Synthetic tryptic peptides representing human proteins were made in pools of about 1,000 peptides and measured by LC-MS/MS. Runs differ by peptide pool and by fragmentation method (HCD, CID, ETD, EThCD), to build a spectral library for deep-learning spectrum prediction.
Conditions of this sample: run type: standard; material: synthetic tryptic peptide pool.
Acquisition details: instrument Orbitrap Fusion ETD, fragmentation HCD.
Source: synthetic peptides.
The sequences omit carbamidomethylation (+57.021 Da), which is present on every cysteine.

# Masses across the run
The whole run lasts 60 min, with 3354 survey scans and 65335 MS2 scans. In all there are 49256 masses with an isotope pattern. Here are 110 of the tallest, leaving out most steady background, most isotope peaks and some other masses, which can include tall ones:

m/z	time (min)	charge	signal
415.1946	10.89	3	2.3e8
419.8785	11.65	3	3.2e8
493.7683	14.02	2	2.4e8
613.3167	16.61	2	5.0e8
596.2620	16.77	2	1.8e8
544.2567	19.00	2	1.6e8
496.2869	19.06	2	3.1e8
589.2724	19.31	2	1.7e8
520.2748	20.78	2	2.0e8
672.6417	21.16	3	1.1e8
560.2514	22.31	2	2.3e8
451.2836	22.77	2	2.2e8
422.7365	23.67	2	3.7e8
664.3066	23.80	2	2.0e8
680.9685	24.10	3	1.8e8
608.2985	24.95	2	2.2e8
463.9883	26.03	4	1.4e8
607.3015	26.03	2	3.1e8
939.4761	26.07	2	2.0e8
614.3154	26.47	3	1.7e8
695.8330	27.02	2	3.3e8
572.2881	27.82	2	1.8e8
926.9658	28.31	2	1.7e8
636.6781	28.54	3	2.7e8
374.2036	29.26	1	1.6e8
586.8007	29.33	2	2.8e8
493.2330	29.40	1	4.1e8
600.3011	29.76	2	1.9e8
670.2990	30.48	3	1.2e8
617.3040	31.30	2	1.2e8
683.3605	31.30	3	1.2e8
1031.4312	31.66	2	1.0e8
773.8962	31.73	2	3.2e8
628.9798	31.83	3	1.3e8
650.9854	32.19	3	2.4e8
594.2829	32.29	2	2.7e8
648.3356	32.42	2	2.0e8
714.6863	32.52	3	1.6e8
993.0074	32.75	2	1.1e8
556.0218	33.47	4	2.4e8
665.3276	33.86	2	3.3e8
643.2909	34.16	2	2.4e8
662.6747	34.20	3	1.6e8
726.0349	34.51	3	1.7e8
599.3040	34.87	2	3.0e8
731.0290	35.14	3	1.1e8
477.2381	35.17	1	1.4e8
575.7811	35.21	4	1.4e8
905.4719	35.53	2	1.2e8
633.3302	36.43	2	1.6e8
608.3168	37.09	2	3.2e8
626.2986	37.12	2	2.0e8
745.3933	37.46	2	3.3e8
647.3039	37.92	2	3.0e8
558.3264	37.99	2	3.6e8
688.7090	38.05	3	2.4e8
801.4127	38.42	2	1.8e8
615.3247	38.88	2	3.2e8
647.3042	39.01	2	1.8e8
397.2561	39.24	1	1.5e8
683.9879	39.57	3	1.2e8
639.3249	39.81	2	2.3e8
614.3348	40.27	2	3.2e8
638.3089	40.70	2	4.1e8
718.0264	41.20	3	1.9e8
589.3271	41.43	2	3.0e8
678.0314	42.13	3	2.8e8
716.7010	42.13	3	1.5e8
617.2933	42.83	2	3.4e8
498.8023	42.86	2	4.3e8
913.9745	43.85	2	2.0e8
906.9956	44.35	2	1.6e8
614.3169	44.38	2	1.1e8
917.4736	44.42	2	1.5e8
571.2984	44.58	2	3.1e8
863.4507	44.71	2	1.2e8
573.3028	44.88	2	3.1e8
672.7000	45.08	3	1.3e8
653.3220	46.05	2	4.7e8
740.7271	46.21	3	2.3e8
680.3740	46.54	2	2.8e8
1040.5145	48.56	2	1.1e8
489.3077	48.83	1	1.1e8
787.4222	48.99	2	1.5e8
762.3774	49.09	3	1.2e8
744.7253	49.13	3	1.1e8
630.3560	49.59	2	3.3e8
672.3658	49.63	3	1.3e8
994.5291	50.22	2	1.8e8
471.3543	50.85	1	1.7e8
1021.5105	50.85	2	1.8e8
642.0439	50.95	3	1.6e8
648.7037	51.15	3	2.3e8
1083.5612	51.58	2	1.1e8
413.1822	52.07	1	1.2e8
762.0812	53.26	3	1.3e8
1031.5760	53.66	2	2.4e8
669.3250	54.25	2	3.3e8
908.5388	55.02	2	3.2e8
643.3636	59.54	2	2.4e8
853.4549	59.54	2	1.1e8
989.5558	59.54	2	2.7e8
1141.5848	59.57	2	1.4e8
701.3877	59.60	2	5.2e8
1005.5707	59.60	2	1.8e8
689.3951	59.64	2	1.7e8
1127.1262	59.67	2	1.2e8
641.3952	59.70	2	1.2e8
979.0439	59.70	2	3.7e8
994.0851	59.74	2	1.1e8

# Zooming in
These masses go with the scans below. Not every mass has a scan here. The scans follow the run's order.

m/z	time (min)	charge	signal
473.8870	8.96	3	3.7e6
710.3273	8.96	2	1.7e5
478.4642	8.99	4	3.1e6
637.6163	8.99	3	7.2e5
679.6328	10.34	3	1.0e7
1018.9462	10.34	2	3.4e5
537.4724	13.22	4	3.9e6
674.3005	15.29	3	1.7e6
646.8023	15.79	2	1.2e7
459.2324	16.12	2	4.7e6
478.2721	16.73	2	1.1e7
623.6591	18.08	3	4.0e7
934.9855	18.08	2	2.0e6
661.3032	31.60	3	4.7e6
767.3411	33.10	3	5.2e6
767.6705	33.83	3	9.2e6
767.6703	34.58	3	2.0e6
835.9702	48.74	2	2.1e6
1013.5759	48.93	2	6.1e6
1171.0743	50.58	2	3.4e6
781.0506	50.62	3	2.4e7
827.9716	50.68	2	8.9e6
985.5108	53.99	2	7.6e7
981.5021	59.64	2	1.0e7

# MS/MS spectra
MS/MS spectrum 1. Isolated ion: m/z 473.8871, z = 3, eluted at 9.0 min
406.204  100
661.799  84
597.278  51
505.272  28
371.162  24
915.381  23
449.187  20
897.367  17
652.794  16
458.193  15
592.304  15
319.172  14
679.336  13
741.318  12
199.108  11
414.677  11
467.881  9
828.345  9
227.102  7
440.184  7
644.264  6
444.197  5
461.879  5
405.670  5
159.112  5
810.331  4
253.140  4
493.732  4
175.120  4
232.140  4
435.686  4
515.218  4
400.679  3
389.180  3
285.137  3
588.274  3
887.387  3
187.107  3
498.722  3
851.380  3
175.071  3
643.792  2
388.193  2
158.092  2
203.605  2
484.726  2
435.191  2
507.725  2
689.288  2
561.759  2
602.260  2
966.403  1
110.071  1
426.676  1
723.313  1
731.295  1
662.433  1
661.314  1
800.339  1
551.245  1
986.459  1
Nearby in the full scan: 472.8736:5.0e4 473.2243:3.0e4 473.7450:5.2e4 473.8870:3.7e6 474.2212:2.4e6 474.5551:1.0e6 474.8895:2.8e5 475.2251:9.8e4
Proposed peptide: PEARDGDSSVSSGR, probability 99%
Marked peaks:
175.120,y1
232.140,y2
319.172,y3
406.204,y4
203.605,y4^2
505.272,y5
253.140,y5^2
592.304,y6
679.336,y7
851.380,y9
966.403,y10
561.759,y11^2
597.278,y12^2
661.799,y13^2
227.102,b2
285.137,b5^2
741.318,b7
371.162,b7^2
828.345,b8
414.677,b8^2
915.381,b9
458.193,b9^2
507.725,b10^2
551.245,b11^2
158.092,y1-17
388.193,y4-18
389.180,y4-17
588.274,y12-18^2
652.794,y13-18^2
810.331,b8-18
405.670,b8-18^2
897.367,b9-18
449.187,b9-18^2
498.722,b10-18^2
199.108,a2
887.387,a9
467.881,parent-18^3
159.112,int SV-28
175.071,int SS
187.107,int SV

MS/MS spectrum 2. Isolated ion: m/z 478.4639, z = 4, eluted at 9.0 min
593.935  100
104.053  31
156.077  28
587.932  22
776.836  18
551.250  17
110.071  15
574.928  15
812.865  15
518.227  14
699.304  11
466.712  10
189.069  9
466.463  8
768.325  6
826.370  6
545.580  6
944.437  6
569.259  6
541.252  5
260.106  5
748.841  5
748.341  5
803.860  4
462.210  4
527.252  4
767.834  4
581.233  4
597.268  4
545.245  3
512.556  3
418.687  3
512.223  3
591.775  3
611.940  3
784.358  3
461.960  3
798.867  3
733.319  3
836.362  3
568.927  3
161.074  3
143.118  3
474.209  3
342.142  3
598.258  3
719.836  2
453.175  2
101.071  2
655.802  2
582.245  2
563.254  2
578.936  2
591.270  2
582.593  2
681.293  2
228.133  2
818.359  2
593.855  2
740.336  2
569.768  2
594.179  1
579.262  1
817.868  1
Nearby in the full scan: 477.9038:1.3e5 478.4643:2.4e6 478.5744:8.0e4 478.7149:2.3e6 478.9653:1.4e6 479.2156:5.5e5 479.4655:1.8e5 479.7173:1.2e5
Proposed peptide: MGAVSCRQGQHTQQGEH, probability 99%
Marked peaks:
156.077,y1
342.142,y3
598.258,y5
699.304,y6
836.362,y7
418.687,y7^2
733.319,y12^2
776.836,y13^2
518.227,y13^3
826.370,y14^2
551.250,y14^3
574.928,y15^3
593.935,y16^3
189.069,b2
260.106,b3
474.209,b9^2
453.175,y4-17
581.233,y5-17
681.293,y6-18
818.359,y7-18
767.834,y13-18^2
768.325,y13-17^2
161.074,a2
228.133,int GAV
101.071,imm(Q)
104.053,imm(M)
110.071,imm(H)
582.245,y5-17 isotope

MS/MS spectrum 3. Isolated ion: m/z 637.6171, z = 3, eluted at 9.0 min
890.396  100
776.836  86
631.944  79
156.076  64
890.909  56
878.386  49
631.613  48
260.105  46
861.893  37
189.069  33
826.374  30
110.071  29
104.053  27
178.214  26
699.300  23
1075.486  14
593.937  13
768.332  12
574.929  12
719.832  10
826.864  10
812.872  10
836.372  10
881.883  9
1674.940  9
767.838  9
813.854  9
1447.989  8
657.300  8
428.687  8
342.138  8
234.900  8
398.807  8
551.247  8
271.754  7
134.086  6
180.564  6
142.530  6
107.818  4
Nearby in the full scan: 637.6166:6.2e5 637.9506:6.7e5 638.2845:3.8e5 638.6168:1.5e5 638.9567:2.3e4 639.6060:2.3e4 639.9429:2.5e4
Same neutral mass as scan 2, in a different charge state and at about the same time. Recurring here: scan 2's y3, y6, y7, y13^2, y14^2, y14^3, y15^3 and y16^3.
Proposed peptide: MGAVSCRQGQHTQQGEH, probability 99%
Marked peaks:
156.076,y1
342.138,y3
699.300,y6
836.372,y7
776.836,y13^2
826.374,y14^2
551.247,y14^3
861.893,y15^2
574.929,y15^3
593.937,y16^3
189.069,b2
260.105,b3
890.396,b8
1075.486,b10
657.300,b12^2
813.854,b15^2
878.386,b16^2
767.838,y13-18^2
768.332,y13-17^2
881.883,y16-17^2
631.613,parent-18^3
631.944,parent-17^3
104.053,imm(M)
110.071,imm(H)
826.864,y14^2 isotope

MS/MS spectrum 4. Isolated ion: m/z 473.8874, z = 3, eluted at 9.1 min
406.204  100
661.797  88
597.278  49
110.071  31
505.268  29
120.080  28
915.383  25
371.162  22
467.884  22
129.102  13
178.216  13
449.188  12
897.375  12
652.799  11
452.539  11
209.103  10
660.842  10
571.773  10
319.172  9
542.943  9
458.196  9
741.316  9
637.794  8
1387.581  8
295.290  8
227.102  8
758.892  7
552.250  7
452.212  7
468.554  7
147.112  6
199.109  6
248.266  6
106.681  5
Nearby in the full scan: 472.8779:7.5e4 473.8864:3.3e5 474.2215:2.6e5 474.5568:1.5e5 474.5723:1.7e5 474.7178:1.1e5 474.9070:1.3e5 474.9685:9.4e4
The same precursor as scan 1 and at about the same time. The peaks in common include that scan's b7^2, b9, b9^2, y3, y4, y5, y12^2 and y13^2.
Proposed peptide: PEARDGDSSVSSGR, probability 90%
Marked peaks:
319.172,y3
406.204,y4
505.268,y5
597.278,y12^2
661.797,y13^2
227.102,b2
741.316,b7
371.162,b7^2
915.383,b9
458.196,b9^2
652.799,y13-18^2
552.250,b5-17
897.375,b9-18
449.188,b9-18^2
199.109,a2
467.884,parent-18^3

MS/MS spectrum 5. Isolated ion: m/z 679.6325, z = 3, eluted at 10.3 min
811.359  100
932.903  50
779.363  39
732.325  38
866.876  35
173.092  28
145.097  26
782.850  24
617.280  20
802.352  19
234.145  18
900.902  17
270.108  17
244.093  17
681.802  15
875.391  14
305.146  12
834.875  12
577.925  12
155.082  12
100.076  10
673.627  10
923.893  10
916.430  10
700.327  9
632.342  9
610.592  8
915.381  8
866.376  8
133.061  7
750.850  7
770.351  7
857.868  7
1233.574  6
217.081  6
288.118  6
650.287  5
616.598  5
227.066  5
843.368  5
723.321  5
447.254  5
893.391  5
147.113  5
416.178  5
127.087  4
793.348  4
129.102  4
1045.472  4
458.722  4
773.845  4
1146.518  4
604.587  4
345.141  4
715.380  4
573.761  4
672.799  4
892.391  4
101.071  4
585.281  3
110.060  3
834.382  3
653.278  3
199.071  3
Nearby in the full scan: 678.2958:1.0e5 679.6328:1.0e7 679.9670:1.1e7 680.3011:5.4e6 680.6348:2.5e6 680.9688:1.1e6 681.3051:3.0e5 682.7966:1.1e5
Proposed peptide: ATDQGTTESTEHM[Oxidation]GQNVSK, probability 99%
Marked peaks:
147.113,y1
234.145,y2
447.254,y4
632.342,y6
916.430,y8
458.722,y8^2
1045.472,y9
1146.518,y10
573.761,y10^2
617.280,y11^2
681.802,y12^2
732.325,y13^2
782.850,y14^2
811.359,y15^2
875.391,y16^2
932.903,y17^2
173.092,b2
288.118,b3
416.178,b4
129.102,y1-18
715.380,y7-64
585.281,y11-64^2
672.799,y12-18^2
700.327,y13-64^2
723.321,y13-18^2
750.850,y14-64^2
773.845,y14-18^2
779.363,y15-64^2
802.352,y15-18^2
866.376,y16-18^2
866.876,y16-17^2
900.902,y17-64^2
923.893,y17-18^2
155.082,b2-18
270.108,b3-18
145.097,a2
673.627,parent-18^3
199.071,int TD-18
217.081,int TD
244.093,int DQ
345.141,int TDQ
101.071,imm(Q)

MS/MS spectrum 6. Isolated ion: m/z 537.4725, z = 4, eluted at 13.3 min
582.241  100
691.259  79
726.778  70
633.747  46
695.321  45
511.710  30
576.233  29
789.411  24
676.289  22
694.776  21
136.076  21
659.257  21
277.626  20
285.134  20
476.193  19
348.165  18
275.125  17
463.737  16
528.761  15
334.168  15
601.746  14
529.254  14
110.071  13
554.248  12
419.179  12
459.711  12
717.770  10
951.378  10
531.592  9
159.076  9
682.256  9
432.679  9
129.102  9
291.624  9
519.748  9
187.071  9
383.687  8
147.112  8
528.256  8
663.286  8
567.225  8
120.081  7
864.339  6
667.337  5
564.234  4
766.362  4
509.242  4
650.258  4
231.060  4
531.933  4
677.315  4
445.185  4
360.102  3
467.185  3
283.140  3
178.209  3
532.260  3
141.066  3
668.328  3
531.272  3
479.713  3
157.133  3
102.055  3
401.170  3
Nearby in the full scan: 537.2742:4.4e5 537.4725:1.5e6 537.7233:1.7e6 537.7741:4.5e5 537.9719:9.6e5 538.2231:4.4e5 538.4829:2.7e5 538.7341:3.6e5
Proposed peptide: HHSGYLADDEASHSM[Oxidation]CSAR, probability 99%
Marked peaks:
864.339,y7
432.679,y7^2
951.378,y8
476.193,y8^2
511.710,y9^2
576.233,y10^2
633.747,y11^2
691.259,y12^2
726.778,y13^2
275.125,b2
419.179,b4
582.241,b5
291.624,b5^2
695.321,b6
348.165,b6^2
766.362,b7
383.687,b7^2
663.286,y6-64
467.185,y8-18^2
479.713,y9-64^2
567.225,y10-18^2
601.746,y11-64^2
659.257,y12-64^2
682.256,y12-18^2
694.776,y13-64^2
717.770,y13-18^2
401.170,b4-18
564.234,b5-18
677.315,b6-18
334.168,a3
554.248,a5
667.337,a6
141.066,int AS-18
159.076,int AS
187.071,int AD
231.060,int DD
360.102,int DDE
445.185,int HSGY
102.055,imm(E)
110.071,imm(H)
136.076,imm(Y)

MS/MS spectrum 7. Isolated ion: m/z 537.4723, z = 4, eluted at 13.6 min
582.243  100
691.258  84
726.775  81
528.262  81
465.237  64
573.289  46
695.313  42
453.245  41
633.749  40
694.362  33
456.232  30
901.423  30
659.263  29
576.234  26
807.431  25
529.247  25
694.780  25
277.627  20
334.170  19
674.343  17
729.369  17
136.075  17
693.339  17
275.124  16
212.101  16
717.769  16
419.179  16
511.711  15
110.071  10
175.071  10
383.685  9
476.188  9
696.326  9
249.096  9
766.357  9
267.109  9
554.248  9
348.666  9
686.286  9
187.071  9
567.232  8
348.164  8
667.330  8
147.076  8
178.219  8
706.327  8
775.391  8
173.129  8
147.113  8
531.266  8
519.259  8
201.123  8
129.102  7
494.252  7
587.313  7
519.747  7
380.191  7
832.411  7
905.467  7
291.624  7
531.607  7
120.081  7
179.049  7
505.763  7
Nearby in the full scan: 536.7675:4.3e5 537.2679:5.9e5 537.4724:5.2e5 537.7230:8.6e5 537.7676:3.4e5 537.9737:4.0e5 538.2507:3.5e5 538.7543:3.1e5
The same precursor as scan 6 and at about the same time. Shared peaks include that scan's b7, b7^2, y8^2, y9^2, y10^2, y11^2, y12^2 and y13^2.
Proposed peptide: HHSGYLADDEASHSM[Oxidation]CSAR, probability 99%
Marked peaks:
476.188,y8^2
511.711,y9^2
576.234,y10^2
633.749,y11^2
691.258,y12^2
726.775,y13^2
275.124,b2
419.179,b4
582.243,b5
291.624,b5^2
695.313,b6
348.164,b6^2
766.357,b7
383.685,b7^2
567.232,y10-18^2
659.263,y12-64^2
694.780,y13-64^2
717.769,y13-18^2
554.248,a5
667.330,a6
187.071,int AD
110.071,imm(H)
136.075,imm(Y)
696.326,b6 isotope

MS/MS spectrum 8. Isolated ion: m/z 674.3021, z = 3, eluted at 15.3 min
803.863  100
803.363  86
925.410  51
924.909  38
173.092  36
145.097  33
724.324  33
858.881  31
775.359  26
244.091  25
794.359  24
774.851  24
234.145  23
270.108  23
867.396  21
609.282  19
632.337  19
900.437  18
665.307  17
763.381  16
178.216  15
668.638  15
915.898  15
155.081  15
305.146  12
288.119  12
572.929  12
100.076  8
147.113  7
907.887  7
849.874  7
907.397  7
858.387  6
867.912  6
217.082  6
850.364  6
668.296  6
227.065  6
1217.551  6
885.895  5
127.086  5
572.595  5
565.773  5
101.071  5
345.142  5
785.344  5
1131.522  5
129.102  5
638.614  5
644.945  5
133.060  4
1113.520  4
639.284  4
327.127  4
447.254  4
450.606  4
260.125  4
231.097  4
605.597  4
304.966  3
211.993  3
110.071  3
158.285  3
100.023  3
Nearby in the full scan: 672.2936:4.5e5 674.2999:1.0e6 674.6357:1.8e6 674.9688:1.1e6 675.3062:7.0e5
Compared with scan 5, the neutral mass is about 15.99 Da lighter. The peaks in common include scan 5's b2, b3, y1, y2, y4 and y6. Shifted by that mass, divided by the ion's charge: that scan's y8 to 900.437, y10^2 to 565.773, y11^2 to 609.282, y13^2 to 724.324, y14^2 to 774.851.
Proposed peptide: ATDQGTTESTEHMGQNVSK, probability 99%
Marked peaks:
147.113,y1
234.145,y2
447.254,y4
632.337,y6
763.381,y7
900.437,y8
565.773,y10^2
1217.551,y11
609.282,y11^2
724.324,y13^2
774.851,y14^2
803.363,y15^2
867.396,y16^2
924.909,y17^2
173.092,b2
288.119,b3
129.102,y1-18
794.359,y15-18^2
858.387,y16-18^2
858.881,y16-17^2
915.898,y17-18^2
155.081,b2-18
270.108,b3-18
145.097,a2
260.125,a3
668.296,parent-18^3
217.082,int TD
231.097,int TE
244.091,int DQ
327.127,int TDQ-18
345.142,int TDQ
101.071,imm(Q)
110.071,imm(H)
775.359,y14^2 isotope
803.863,y15^2 isotope
867.912,y16^2 isotope
925.410,y17^2 isotope

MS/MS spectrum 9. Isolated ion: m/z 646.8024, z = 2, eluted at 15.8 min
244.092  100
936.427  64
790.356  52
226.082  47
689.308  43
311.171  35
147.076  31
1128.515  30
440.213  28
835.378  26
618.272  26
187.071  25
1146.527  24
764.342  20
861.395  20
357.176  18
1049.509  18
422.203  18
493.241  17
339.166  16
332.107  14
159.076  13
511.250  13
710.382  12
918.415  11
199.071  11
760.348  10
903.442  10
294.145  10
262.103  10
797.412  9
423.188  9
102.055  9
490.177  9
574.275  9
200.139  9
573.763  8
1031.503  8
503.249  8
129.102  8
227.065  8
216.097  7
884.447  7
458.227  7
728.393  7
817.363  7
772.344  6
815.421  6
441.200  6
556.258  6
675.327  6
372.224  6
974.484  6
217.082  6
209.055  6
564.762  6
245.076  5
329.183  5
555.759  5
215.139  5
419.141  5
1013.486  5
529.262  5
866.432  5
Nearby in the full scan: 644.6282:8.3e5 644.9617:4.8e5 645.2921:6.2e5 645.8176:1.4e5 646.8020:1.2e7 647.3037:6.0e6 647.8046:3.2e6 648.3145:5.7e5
Proposed peptide: ENITAKASSEDAG, probability 99%
Marked peaks:
147.076,y2
262.103,y3
764.342,y8
835.378,y9
936.427,y10
1049.509,y11
244.092,b2
357.176,b3
458.227,b4
529.262,b5
329.183,b6^2
728.393,b7
815.421,b8
1031.503,b10
1146.527,b11
573.763,b11^2
817.363,y9-18
918.415,y10-18
226.082,b2-18
227.065,b2-17
339.166,b3-18
440.213,b4-18
441.200,b4-17
511.250,b5-18
710.382,b7-18
797.412,b8-18
884.447,b9-18
1013.486,b10-18
1128.515,b11-18
564.762,b11-18^2
102.055,a1
216.097,a2
159.076,int AS
187.071,int DA
199.071,int SE-18
200.139,int AK
215.139,int IT
217.082,int SE
245.076,int ED
332.107,int SED
372.224,int TAKA
419.141,int SSED

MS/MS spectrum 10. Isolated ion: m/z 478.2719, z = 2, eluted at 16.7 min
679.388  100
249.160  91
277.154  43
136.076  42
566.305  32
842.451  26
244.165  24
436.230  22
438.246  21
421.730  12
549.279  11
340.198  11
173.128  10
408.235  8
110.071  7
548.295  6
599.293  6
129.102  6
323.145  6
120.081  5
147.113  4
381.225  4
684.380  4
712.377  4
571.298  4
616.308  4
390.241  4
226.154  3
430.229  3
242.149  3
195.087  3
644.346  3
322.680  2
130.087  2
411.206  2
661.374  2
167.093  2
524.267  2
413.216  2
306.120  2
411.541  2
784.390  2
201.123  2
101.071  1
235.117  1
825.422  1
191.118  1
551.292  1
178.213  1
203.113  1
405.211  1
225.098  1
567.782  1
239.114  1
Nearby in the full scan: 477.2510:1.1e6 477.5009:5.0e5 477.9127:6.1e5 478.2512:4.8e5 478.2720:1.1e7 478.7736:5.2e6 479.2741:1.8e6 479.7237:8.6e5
Proposed peptide: LYLQGHPK, probability 99%
Marked peaks:
147.113,y1
244.165,y2
381.225,y3
438.246,y4
566.305,y5
679.388,y6
340.198,y6^2
842.451,y7
421.730,y7^2
277.154,b2
390.241,b3
712.377,b6
129.102,y1-18
130.087,y1-17
226.154,y2-18
549.279,y5-17
825.422,y7-17
413.216,y7-17^2
249.160,a2
684.380,a6
167.093,int GH-28
195.087,int GH
235.117,int HP
242.149,int LQ
323.145,int QGH
405.211,int YLQ
436.230,int LQGH
101.071,imm(Q)
110.071,imm(H)
136.076,imm(Y)

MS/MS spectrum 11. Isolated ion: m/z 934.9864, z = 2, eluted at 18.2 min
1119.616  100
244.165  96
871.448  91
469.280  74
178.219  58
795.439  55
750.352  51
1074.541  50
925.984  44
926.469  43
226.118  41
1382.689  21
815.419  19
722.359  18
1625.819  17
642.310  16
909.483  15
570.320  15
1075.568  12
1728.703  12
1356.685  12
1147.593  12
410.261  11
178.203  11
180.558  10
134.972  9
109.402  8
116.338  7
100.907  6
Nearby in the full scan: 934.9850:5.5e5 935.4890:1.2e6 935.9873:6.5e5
Proposed peptide: APATASNHPLNPGATPQPK, probability 90%
Marked peaks:
244.165,y2
469.280,y4
570.320,y5
795.439,y8
909.483,y9
1119.616,y11
815.419,y16^2
750.352,b8
1074.541,b11
1625.819,b17
1382.689,b15-18
722.359,a8
925.984,parent-18^2
926.469,parent-17^2
226.118,int PQ

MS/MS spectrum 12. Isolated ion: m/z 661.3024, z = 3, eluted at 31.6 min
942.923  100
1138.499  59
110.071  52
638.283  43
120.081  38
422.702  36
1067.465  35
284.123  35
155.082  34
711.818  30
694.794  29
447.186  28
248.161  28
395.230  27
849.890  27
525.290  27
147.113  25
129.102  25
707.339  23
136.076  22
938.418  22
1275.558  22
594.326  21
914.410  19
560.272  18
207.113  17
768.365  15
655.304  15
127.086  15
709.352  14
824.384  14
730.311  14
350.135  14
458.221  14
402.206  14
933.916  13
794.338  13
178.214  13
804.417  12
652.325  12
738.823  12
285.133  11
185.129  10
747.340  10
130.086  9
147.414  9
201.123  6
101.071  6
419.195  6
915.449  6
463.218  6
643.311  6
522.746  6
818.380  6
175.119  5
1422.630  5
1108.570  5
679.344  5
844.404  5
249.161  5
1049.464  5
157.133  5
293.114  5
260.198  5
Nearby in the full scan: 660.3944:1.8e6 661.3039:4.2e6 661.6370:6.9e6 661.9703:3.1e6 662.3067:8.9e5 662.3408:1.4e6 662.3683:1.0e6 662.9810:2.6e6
Proposed peptide: PGEYIFHAENDDAQFTK, probability 99%
Marked peaks:
147.113,y1
248.161,y2
395.230,y3
594.326,y5
709.352,y6
824.384,y7
938.418,y8
1067.465,y9
1138.499,y10
1275.558,y11
638.283,y11^2
1422.630,y12
711.818,y12^2
768.365,y13^2
849.890,y14^2
914.410,y15^2
942.923,y16^2
155.082,b2
284.123,b3
447.186,b4
560.272,b5
707.339,b6
844.404,b7
422.702,b7^2
458.221,b8^2
522.746,b9^2
694.794,b12^2
730.311,b13^2
794.338,b14^2
129.102,y1-18
130.086,y1-17
1049.464,y9-18
933.916,y16-18^2
127.086,a2
419.195,a4
679.344,a6
655.304,parent-18^3
285.133,int FH
293.114,int EY
350.135,int GEY
463.218,int GEYI
101.071,imm(Q)
110.071,imm(H)
120.081,imm(F)
136.076,imm(Y)
249.161,y2 isotope

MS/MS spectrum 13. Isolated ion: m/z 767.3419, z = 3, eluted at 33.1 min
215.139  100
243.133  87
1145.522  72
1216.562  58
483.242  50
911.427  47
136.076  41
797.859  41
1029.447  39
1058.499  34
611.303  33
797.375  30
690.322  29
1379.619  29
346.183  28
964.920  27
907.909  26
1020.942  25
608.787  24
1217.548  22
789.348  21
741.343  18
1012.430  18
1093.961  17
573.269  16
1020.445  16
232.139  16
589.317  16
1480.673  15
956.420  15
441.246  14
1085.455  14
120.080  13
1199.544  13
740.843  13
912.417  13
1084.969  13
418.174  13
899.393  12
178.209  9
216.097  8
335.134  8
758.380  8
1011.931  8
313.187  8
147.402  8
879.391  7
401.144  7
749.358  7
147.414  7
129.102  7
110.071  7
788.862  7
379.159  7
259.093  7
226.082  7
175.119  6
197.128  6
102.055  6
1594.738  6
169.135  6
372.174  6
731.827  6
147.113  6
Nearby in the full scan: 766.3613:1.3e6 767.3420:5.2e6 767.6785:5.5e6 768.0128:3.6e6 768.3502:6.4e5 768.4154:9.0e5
Proposed peptide: IEENGYNTYASFNWQHNGR, probability 99%
Marked peaks:
175.119,y1
232.139,y2
346.183,y3
483.242,y4
611.303,y5
797.375,y6
911.427,y7
1058.499,y8
1145.522,y9
573.269,y9^2
1216.562,y10
608.787,y10^2
1379.619,y11
690.322,y11^2
1480.673,y12
740.843,y12^2
1594.738,y13
797.859,y13^2
879.391,y14^2
907.909,y15^2
964.920,y16^2
1029.447,y17^2
1093.961,y18^2
243.133,b2
372.174,b3
1199.544,y10-17
731.827,y12-18^2
788.862,y13-18^2
789.348,y13-17^2
899.393,y15-17^2
956.420,y16-17^2
1020.445,y17-18^2
1020.942,y17-17^2
1084.969,y18-18^2
1085.455,y18-17^2
215.139,a2
216.097,int NT
259.093,int EE
335.134,int NGY
379.159,int YNT
102.055,imm(E)
110.071,imm(H)
120.080,imm(F)
136.076,imm(Y)
741.343,y12^2 isotope
912.417,y7 isotope
1217.548,y10 isotope

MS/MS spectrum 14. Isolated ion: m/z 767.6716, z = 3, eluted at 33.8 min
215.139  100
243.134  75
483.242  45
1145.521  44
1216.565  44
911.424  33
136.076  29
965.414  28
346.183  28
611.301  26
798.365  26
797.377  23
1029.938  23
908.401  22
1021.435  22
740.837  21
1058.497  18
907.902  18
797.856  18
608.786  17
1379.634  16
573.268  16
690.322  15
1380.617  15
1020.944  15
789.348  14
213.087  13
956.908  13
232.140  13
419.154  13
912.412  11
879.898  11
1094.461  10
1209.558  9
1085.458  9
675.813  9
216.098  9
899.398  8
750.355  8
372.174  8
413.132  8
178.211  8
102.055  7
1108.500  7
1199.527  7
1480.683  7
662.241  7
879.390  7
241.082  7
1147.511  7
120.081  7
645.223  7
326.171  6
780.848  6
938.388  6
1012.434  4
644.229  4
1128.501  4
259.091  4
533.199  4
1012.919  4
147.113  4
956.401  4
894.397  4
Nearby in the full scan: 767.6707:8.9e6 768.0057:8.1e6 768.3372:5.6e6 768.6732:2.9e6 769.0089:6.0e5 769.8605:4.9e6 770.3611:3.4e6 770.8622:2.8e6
Relative to scan 13, this peptide measures about 0.99 Da heavier. Recurring here: scan 13's y10^2, y11, y11^2, y12, y12^2, y13^2, y14^2 and y15^2. Shifted by that mass, divided by the ion's charge: that scan's y16^2 to 965.414, y17^2 to 1029.938, y18^2 to 1094.461.
Proposed peptide: IEEN[Deamidated]GYNTYASFNWQHNGR, probability 95%
Marked peaks:
232.140,y2
346.183,y3
483.242,y4
611.301,y5
797.377,y6
911.424,y7
1058.497,y8
1145.521,y9
573.268,y9^2
1216.565,y10
608.786,y10^2
1379.634,y11
690.322,y11^2
1480.683,y12
740.837,y12^2
797.856,y13^2
879.390,y14^2
907.902,y15^2
965.414,y16^2
1029.938,y17^2
1094.461,y18^2
243.134,b2
372.174,b3
1085.458,b9
894.397,y7-17
1128.501,y9-17
1199.527,y10-17
789.348,y13-17^2
899.398,y15-17^2
956.401,y16-18^2
956.908,y16-17^2
1020.944,y17-18^2
1021.435,y17-17^2
215.139,a2
216.098,int NT
241.082,int EE-18
259.091,int EE
102.055,imm(E)
120.081,imm(F)
136.076,imm(Y)
798.365,y13^2 isotope
879.898,y14^2 isotope
908.401,y15^2 isotope
1380.617,y11 isotope

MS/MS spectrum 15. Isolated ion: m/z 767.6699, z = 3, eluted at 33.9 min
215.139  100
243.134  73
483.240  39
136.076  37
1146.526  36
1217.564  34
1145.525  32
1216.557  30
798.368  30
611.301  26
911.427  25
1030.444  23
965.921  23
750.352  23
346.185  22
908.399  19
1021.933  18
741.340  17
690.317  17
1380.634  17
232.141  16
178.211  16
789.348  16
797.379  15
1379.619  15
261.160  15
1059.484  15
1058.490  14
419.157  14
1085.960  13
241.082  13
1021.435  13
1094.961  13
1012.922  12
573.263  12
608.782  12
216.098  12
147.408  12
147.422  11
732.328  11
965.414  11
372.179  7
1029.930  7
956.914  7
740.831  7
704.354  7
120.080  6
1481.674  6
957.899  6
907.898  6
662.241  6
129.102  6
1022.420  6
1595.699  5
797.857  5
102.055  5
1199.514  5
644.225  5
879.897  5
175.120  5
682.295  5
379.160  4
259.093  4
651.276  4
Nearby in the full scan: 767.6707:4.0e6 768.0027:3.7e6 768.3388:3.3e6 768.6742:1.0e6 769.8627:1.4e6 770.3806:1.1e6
The same precursor as scan 14 and at about the same time. A modification may sit on another residue here, which would move the fragments between the two sites. Shared peaks include that scan's y9^2, y10, y10^2, y11, y11^2, y12^2, y16^2 and y17^2.
Proposed peptide: IEENGYN[Deamidated]TYASFNWQHNGR, probability 75% or IEEN[Deamidated]GYNTYASFNWQHNGR, probability 15%
Too few site-determining ions to place the modification firmly.
Marked peaks (first sequence):
175.120,y1
232.141,y2
346.185,y3
483.240,y4
611.301,y5
797.379,y6
911.427,y7
1058.490,y8
1145.525,y9
573.263,y9^2
1216.557,y10
608.782,y10^2
1379.619,y11
690.317,y11^2
740.831,y12^2
1595.699,y13
798.368,y13^2
879.897,y14^2
908.399,y15^2
965.414,y16^2
1029.930,y17^2
243.134,b2
372.179,b3
1199.514,y10-17
732.328,y12-17^2
789.348,y13-18^2
956.914,y16-17^2
1021.435,y17-17^2
1085.960,y18-17^2
215.139,a2
241.082,int EE-18
259.093,int EE
102.055,imm(E)
120.080,imm(F)
136.076,imm(Y)
965.921,y16^2 isotope
1021.933,y17-17^2 isotope
1022.420,y17-17^2 2nd isotope
1059.484,y8 isotope
1146.526,y9 isotope
1217.564,y10 isotope
1380.634,y11 isotope

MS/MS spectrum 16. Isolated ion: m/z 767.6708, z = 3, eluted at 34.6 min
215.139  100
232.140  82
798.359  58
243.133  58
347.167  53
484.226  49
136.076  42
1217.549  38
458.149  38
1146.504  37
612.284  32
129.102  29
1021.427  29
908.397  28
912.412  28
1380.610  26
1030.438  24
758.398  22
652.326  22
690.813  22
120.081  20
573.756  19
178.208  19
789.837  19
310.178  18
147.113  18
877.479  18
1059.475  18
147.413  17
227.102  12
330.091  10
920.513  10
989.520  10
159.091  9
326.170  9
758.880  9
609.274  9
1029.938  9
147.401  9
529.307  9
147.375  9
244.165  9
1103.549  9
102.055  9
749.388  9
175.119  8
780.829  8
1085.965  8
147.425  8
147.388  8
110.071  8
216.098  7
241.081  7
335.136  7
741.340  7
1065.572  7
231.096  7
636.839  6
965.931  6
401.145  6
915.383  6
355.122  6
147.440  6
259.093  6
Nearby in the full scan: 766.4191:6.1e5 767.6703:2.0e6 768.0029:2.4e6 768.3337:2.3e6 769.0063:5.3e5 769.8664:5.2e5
Same precursor as scan 14. A modification may sit on another residue here, which would move the fragments between the two sites. Recurring here: scan 14's b2, y2 and y17^2.
Proposed peptide: IEENGYNTYASFNWQHN[Deamidated]GR, probability 99%
Marked peaks:
175.119,y1
232.140,y2
347.167,y3
484.226,y4
612.284,y5
798.359,y6
912.412,y7
1059.475,y8
1146.504,y9
573.756,y9^2
1217.549,y10
609.274,y10^2
1380.610,y11
690.813,y11^2
741.340,y12^2
908.397,y15^2
1029.938,y17^2
243.133,b2
789.837,y13-17^2
1021.427,y17-17^2
215.139,a2
216.098,int NT
231.096,int EE-28
241.081,int EE-18
259.093,int EE
335.136,int NGY
102.055,imm(E)
110.071,imm(H)
120.081,imm(F)
136.076,imm(Y)
159.091,imm(W)

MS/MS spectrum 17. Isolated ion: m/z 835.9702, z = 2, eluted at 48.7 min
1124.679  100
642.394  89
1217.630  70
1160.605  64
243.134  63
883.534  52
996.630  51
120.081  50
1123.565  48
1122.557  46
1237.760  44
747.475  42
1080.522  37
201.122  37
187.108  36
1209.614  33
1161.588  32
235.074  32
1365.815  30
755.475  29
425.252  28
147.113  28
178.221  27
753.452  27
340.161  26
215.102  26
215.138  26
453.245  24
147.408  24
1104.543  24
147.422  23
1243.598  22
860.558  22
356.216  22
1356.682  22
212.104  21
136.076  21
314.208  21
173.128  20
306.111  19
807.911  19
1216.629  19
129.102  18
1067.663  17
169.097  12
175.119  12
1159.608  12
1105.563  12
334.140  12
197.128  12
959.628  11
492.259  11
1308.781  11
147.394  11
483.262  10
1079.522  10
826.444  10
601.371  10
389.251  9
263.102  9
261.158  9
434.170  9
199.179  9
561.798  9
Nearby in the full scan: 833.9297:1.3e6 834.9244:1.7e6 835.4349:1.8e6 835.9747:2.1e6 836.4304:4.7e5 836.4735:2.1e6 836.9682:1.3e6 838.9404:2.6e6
Proposed peptide: M[Oxidation]SAGALGALQLPGVLTR, probability 99%
Marked peaks:
175.119,y1
389.251,y3
642.394,y6
755.475,y7
883.534,y8
996.630,y9
1067.663,y10
1124.679,y11
1237.760,y12
1365.815,y14
235.074,b2
306.111,b3
434.170,b5
753.452,y16-18^2
483.262,b6-64
314.208,int VLT

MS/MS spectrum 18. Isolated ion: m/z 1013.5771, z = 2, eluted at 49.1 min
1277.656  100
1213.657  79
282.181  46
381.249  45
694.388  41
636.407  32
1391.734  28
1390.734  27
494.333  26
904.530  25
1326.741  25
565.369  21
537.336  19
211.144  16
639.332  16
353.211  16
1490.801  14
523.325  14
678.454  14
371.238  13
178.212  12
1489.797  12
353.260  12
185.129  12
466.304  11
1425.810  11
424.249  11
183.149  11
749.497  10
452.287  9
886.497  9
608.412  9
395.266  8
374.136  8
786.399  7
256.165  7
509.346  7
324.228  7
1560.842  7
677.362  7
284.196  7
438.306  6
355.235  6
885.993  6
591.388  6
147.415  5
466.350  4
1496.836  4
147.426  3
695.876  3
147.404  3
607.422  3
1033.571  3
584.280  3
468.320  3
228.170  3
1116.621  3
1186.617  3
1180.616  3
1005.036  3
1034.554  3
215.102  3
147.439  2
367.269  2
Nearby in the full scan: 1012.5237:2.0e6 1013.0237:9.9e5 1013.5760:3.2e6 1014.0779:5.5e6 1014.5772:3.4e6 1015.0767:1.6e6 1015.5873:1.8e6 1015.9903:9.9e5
Proposed peptide: LAAPLAVLPM[Oxidation]EPLPPEPVR, probability 99%
Marked peaks:
371.238,y3
694.388,y6
904.530,y8
1033.571,y9
1180.616,y10
1277.656,y11
639.332,y11^2
1390.734,y12
695.876,y12^2
1489.797,y13
1560.842,y14
885.993,y16^2
185.129,b2
256.165,b3
353.211,b4
466.304,b5
537.336,b6
636.407,b7
749.497,b8
677.362,y6-17
1213.657,y11-64
1326.741,y12-64
1425.810,y13-64
1496.836,y14-64
228.170,a3
438.306,a5
509.346,a6
608.412,a7
183.149,int PL-28
211.144,int PL
282.181,int APL
284.196,int LAV
374.136,int PM[Oxidation]E
381.249,int PLAV
494.333,int PLAVL
584.280,int PM[Oxidation]EPL
591.388,int PLAVLP
886.497,y16^2 isotope
1391.734,y12 isotope
1490.801,y13 isotope

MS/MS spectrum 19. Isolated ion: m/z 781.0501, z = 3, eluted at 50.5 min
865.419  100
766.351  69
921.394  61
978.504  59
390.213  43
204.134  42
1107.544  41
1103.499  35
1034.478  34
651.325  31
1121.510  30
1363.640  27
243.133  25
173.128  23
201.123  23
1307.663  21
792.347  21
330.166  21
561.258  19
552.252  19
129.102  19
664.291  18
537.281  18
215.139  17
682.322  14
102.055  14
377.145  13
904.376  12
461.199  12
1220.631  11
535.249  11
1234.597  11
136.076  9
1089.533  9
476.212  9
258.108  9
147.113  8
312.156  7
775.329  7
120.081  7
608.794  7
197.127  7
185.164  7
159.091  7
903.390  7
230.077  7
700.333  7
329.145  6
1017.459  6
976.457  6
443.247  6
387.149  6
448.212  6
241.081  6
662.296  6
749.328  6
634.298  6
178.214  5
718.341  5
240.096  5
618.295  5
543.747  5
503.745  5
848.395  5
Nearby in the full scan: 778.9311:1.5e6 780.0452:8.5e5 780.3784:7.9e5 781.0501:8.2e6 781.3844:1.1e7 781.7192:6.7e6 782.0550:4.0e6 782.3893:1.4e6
Proposed peptide: KNYEEQEISLEIVDNFWGK, probability 99%
Marked peaks:
147.113,y1
204.134,y2
390.213,y3
537.281,y4
651.325,y5
766.351,y6
865.419,y7
978.504,y8
1107.544,y9
1220.631,y10
1307.663,y11
700.333,y17^3
535.249,b4
664.291,b5
792.347,b6
921.394,b7
461.199,b7^2
1034.478,b8
1121.510,b9
561.258,b9^2
1234.597,b10
1363.640,b11
682.322,b11^2
129.102,y1-18
634.298,y5-17
749.328,y6-17
848.395,y7-17
1089.533,y9-18
775.329,b6-17
903.390,b7-18
904.376,b7-17
1017.459,b8-17
1103.499,b9-18
552.252,b9-18^2
608.794,b10-18^2
173.128,int IS-28
201.123,int IS
215.139,int EI-28
230.077,int DN
240.096,int EQ-18
243.133,int EI
258.108,int EQ
312.156,int EIS-18
329.145,int VDN
330.166,int EIS
377.145,int DNF
387.149,int EEQ
443.247,int EISL
476.212,int VDNF
102.055,imm(E)
120.081,imm(F)
136.076,imm(Y)
159.091,imm(W)

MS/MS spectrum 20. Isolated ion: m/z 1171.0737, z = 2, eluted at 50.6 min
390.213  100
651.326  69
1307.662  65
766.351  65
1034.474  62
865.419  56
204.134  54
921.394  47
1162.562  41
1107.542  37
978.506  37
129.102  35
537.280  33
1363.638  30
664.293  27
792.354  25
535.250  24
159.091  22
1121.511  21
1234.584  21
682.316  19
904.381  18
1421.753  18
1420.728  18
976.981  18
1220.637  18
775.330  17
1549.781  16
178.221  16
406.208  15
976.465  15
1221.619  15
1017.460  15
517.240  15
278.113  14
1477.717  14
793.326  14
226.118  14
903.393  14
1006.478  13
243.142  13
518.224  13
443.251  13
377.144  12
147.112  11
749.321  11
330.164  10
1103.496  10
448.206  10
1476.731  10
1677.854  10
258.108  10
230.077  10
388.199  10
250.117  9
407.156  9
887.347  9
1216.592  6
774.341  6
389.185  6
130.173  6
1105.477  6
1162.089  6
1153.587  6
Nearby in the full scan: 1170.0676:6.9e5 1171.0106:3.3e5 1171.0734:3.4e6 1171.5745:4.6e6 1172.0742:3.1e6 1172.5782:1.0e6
Same neutral mass as scan 19, in a different charge state and at about the same time. Recurring here: scan 19's y4, y5, y6, y7, y8, y9, y10 and y11.
Proposed peptide: KNYEEQEISLEIVDNFWGK, probability 99%
Marked peaks:
147.112,y1
204.134,y2
390.213,y3
537.280,y4
651.326,y5
766.351,y6
865.419,y7
978.506,y8
1107.542,y9
1220.637,y10
1307.662,y11
1420.728,y12
1549.781,y13
1677.854,y14
243.142,b2
406.208,b3
535.250,b4
664.293,b5
792.354,b6
921.394,b7
1034.474,b8
1121.511,b9
1234.584,b10
1363.638,b11
682.316,b11^2
1476.731,b12
976.465,b16^2
129.102,y1-18
749.321,y6-17
226.118,b2-17
388.199,b3-18
389.185,b3-17
517.240,b4-18
518.224,b4-17
774.341,b6-18
775.330,b6-17
903.393,b7-18
904.381,b7-17
1017.460,b8-17
1103.496,b9-18
1216.592,b10-18
1006.478,a8
1162.562,parent-17^2
230.077,int DN
250.117,int NY-28
258.108,int EQ
278.113,int NY
330.164,int EIS
377.144,int DNF
407.156,int NYE
443.251,int EISL
159.091,imm(W)
976.981,b16^2 isotope
1421.753,y12 isotope
1477.717,b12 isotope

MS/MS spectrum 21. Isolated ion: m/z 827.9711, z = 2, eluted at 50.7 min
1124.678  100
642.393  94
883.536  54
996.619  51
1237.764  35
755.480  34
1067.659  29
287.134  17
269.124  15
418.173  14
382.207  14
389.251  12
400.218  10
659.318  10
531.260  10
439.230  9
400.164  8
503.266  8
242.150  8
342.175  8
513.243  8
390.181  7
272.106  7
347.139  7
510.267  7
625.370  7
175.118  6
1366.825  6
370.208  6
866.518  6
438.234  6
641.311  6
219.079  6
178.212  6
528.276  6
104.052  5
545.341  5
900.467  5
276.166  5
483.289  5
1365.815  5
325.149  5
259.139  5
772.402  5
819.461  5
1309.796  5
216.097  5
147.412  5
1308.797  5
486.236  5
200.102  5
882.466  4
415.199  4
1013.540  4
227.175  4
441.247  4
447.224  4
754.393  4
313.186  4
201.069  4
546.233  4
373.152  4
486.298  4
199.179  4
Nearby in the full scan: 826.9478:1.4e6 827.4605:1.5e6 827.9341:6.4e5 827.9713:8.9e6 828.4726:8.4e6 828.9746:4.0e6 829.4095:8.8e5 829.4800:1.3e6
Against scan 17, this peptide measures about 16.00 Da lighter. Recurring here: scan 17's y6, y7, y8, y9, y10, y11, y12 and y14. Moved by the same mass: scan 17's b2 to 219.079, b5 to 418.173.
Proposed peptide: MSAGALGALQLPGVLTR, probability 99%
Marked peaks:
175.118,y1
276.166,y2
389.251,y3
545.341,y5
642.393,y6
755.480,y7
883.536,y8
996.619,y9
1067.659,y10
1124.678,y11
1237.764,y12
1308.797,y13
1365.815,y14
219.079,b2
347.139,b4
418.173,b5
531.260,b6
659.318,b8
772.402,b9
900.467,b10
1013.540,b11
259.139,y2-17
625.370,y6-17
866.518,y8-17
201.069,b2-18
272.106,b3-18
400.164,b5-18
513.243,b6-18
641.311,b8-18
754.393,b9-18
390.181,a5
503.266,a6
819.461,parent-17^2
200.102,int AGA
216.097,int SAG
242.150,int LQ
287.134,int SAGA
313.186,int ALQ
370.208,int GALQ
104.052,imm(M)
1309.796,y13 isotope
1366.825,y14 isotope

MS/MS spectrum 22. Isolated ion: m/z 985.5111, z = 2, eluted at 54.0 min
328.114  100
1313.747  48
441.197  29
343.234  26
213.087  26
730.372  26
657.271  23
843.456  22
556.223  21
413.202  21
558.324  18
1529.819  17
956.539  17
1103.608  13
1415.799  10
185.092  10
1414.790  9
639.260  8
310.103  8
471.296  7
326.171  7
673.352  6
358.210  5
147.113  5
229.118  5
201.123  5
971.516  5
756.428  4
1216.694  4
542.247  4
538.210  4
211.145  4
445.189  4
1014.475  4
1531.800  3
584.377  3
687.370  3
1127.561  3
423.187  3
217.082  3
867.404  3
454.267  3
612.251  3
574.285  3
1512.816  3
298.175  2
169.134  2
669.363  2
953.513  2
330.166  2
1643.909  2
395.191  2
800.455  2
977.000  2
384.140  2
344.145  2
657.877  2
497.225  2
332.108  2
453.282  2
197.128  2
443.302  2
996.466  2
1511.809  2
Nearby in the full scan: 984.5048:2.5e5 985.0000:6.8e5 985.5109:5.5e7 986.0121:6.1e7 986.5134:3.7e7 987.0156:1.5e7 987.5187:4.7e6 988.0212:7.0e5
Proposed peptide: PDIDTDPLFLLGDSQPVK, probability 99%
Marked peaks:
147.113,y1
343.234,y3
471.296,y4
558.324,y5
673.352,y6
730.372,y7
843.456,y8
956.539,y9
1103.608,y10
1216.694,y11
1313.747,y12
1529.819,y14
213.087,b2
326.171,b3
441.197,b4
542.247,b5
657.271,b6
867.404,b8
1014.475,b9
1127.561,b10
453.282,y4-18
454.267,y4-17
1511.809,y14-18
423.187,b4-18
639.260,b6-18
996.466,b9-18
185.092,a2
298.175,a3
413.202,a4
977.000,parent-17^2
169.134,int PV-28
197.128,int PV
201.123,int DI-28
211.145,int PL
217.082,int DT
229.118,int DI
330.166,int IDT
332.108,int DTD
344.145,int DID
358.210,int PLF
445.189,int DIDT
584.377,int PLFLL
1512.816,y14-18 isotope

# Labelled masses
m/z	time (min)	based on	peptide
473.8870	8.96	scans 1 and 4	PEARDGDSSVSSGR
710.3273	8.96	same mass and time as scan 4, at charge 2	PEARDGDSSVSSGR
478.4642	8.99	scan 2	MGAVSCRQGQHTQQGEH
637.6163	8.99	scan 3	MGAVSCRQGQHTQQGEH
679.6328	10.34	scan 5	ATDQGTTESTEHM[Oxidation]GQNVSK
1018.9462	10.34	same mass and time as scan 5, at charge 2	ATDQGTTESTEHM[Oxidation]GQNVSK
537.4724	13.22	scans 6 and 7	HHSGYLADDEASHSM[Oxidation]CSAR
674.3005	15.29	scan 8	ATDQGTTESTEHMGQNVSK
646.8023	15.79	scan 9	ENITAKASSEDAG
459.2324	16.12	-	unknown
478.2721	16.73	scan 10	LYLQGHPK
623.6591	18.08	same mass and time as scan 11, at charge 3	APATASNHPLNPGATPQPK
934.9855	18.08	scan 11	APATASNHPLNPGATPQPK
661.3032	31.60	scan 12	PGEYIFHAENDDAQFTK
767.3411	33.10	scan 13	IEENGYNTYASFNWQHNGR
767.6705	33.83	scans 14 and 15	IEEN[Deamidated]GYNTYASFNWQHNGR
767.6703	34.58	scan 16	IEENGYNTYASFNWQHN[Deamidated]GR
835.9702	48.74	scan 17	M[Oxidation]SAGALGALQLPGVLTR
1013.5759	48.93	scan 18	LAAPLAVLPM[Oxidation]EPLPPEPVR
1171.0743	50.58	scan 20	KNYEEQEISLEIVDNFWGK
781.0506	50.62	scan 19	KNYEEQEISLEIVDNFWGK
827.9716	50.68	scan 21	MSAGALGALQLPGVLTR
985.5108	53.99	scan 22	PDIDTDPLFLLGDSQPVK
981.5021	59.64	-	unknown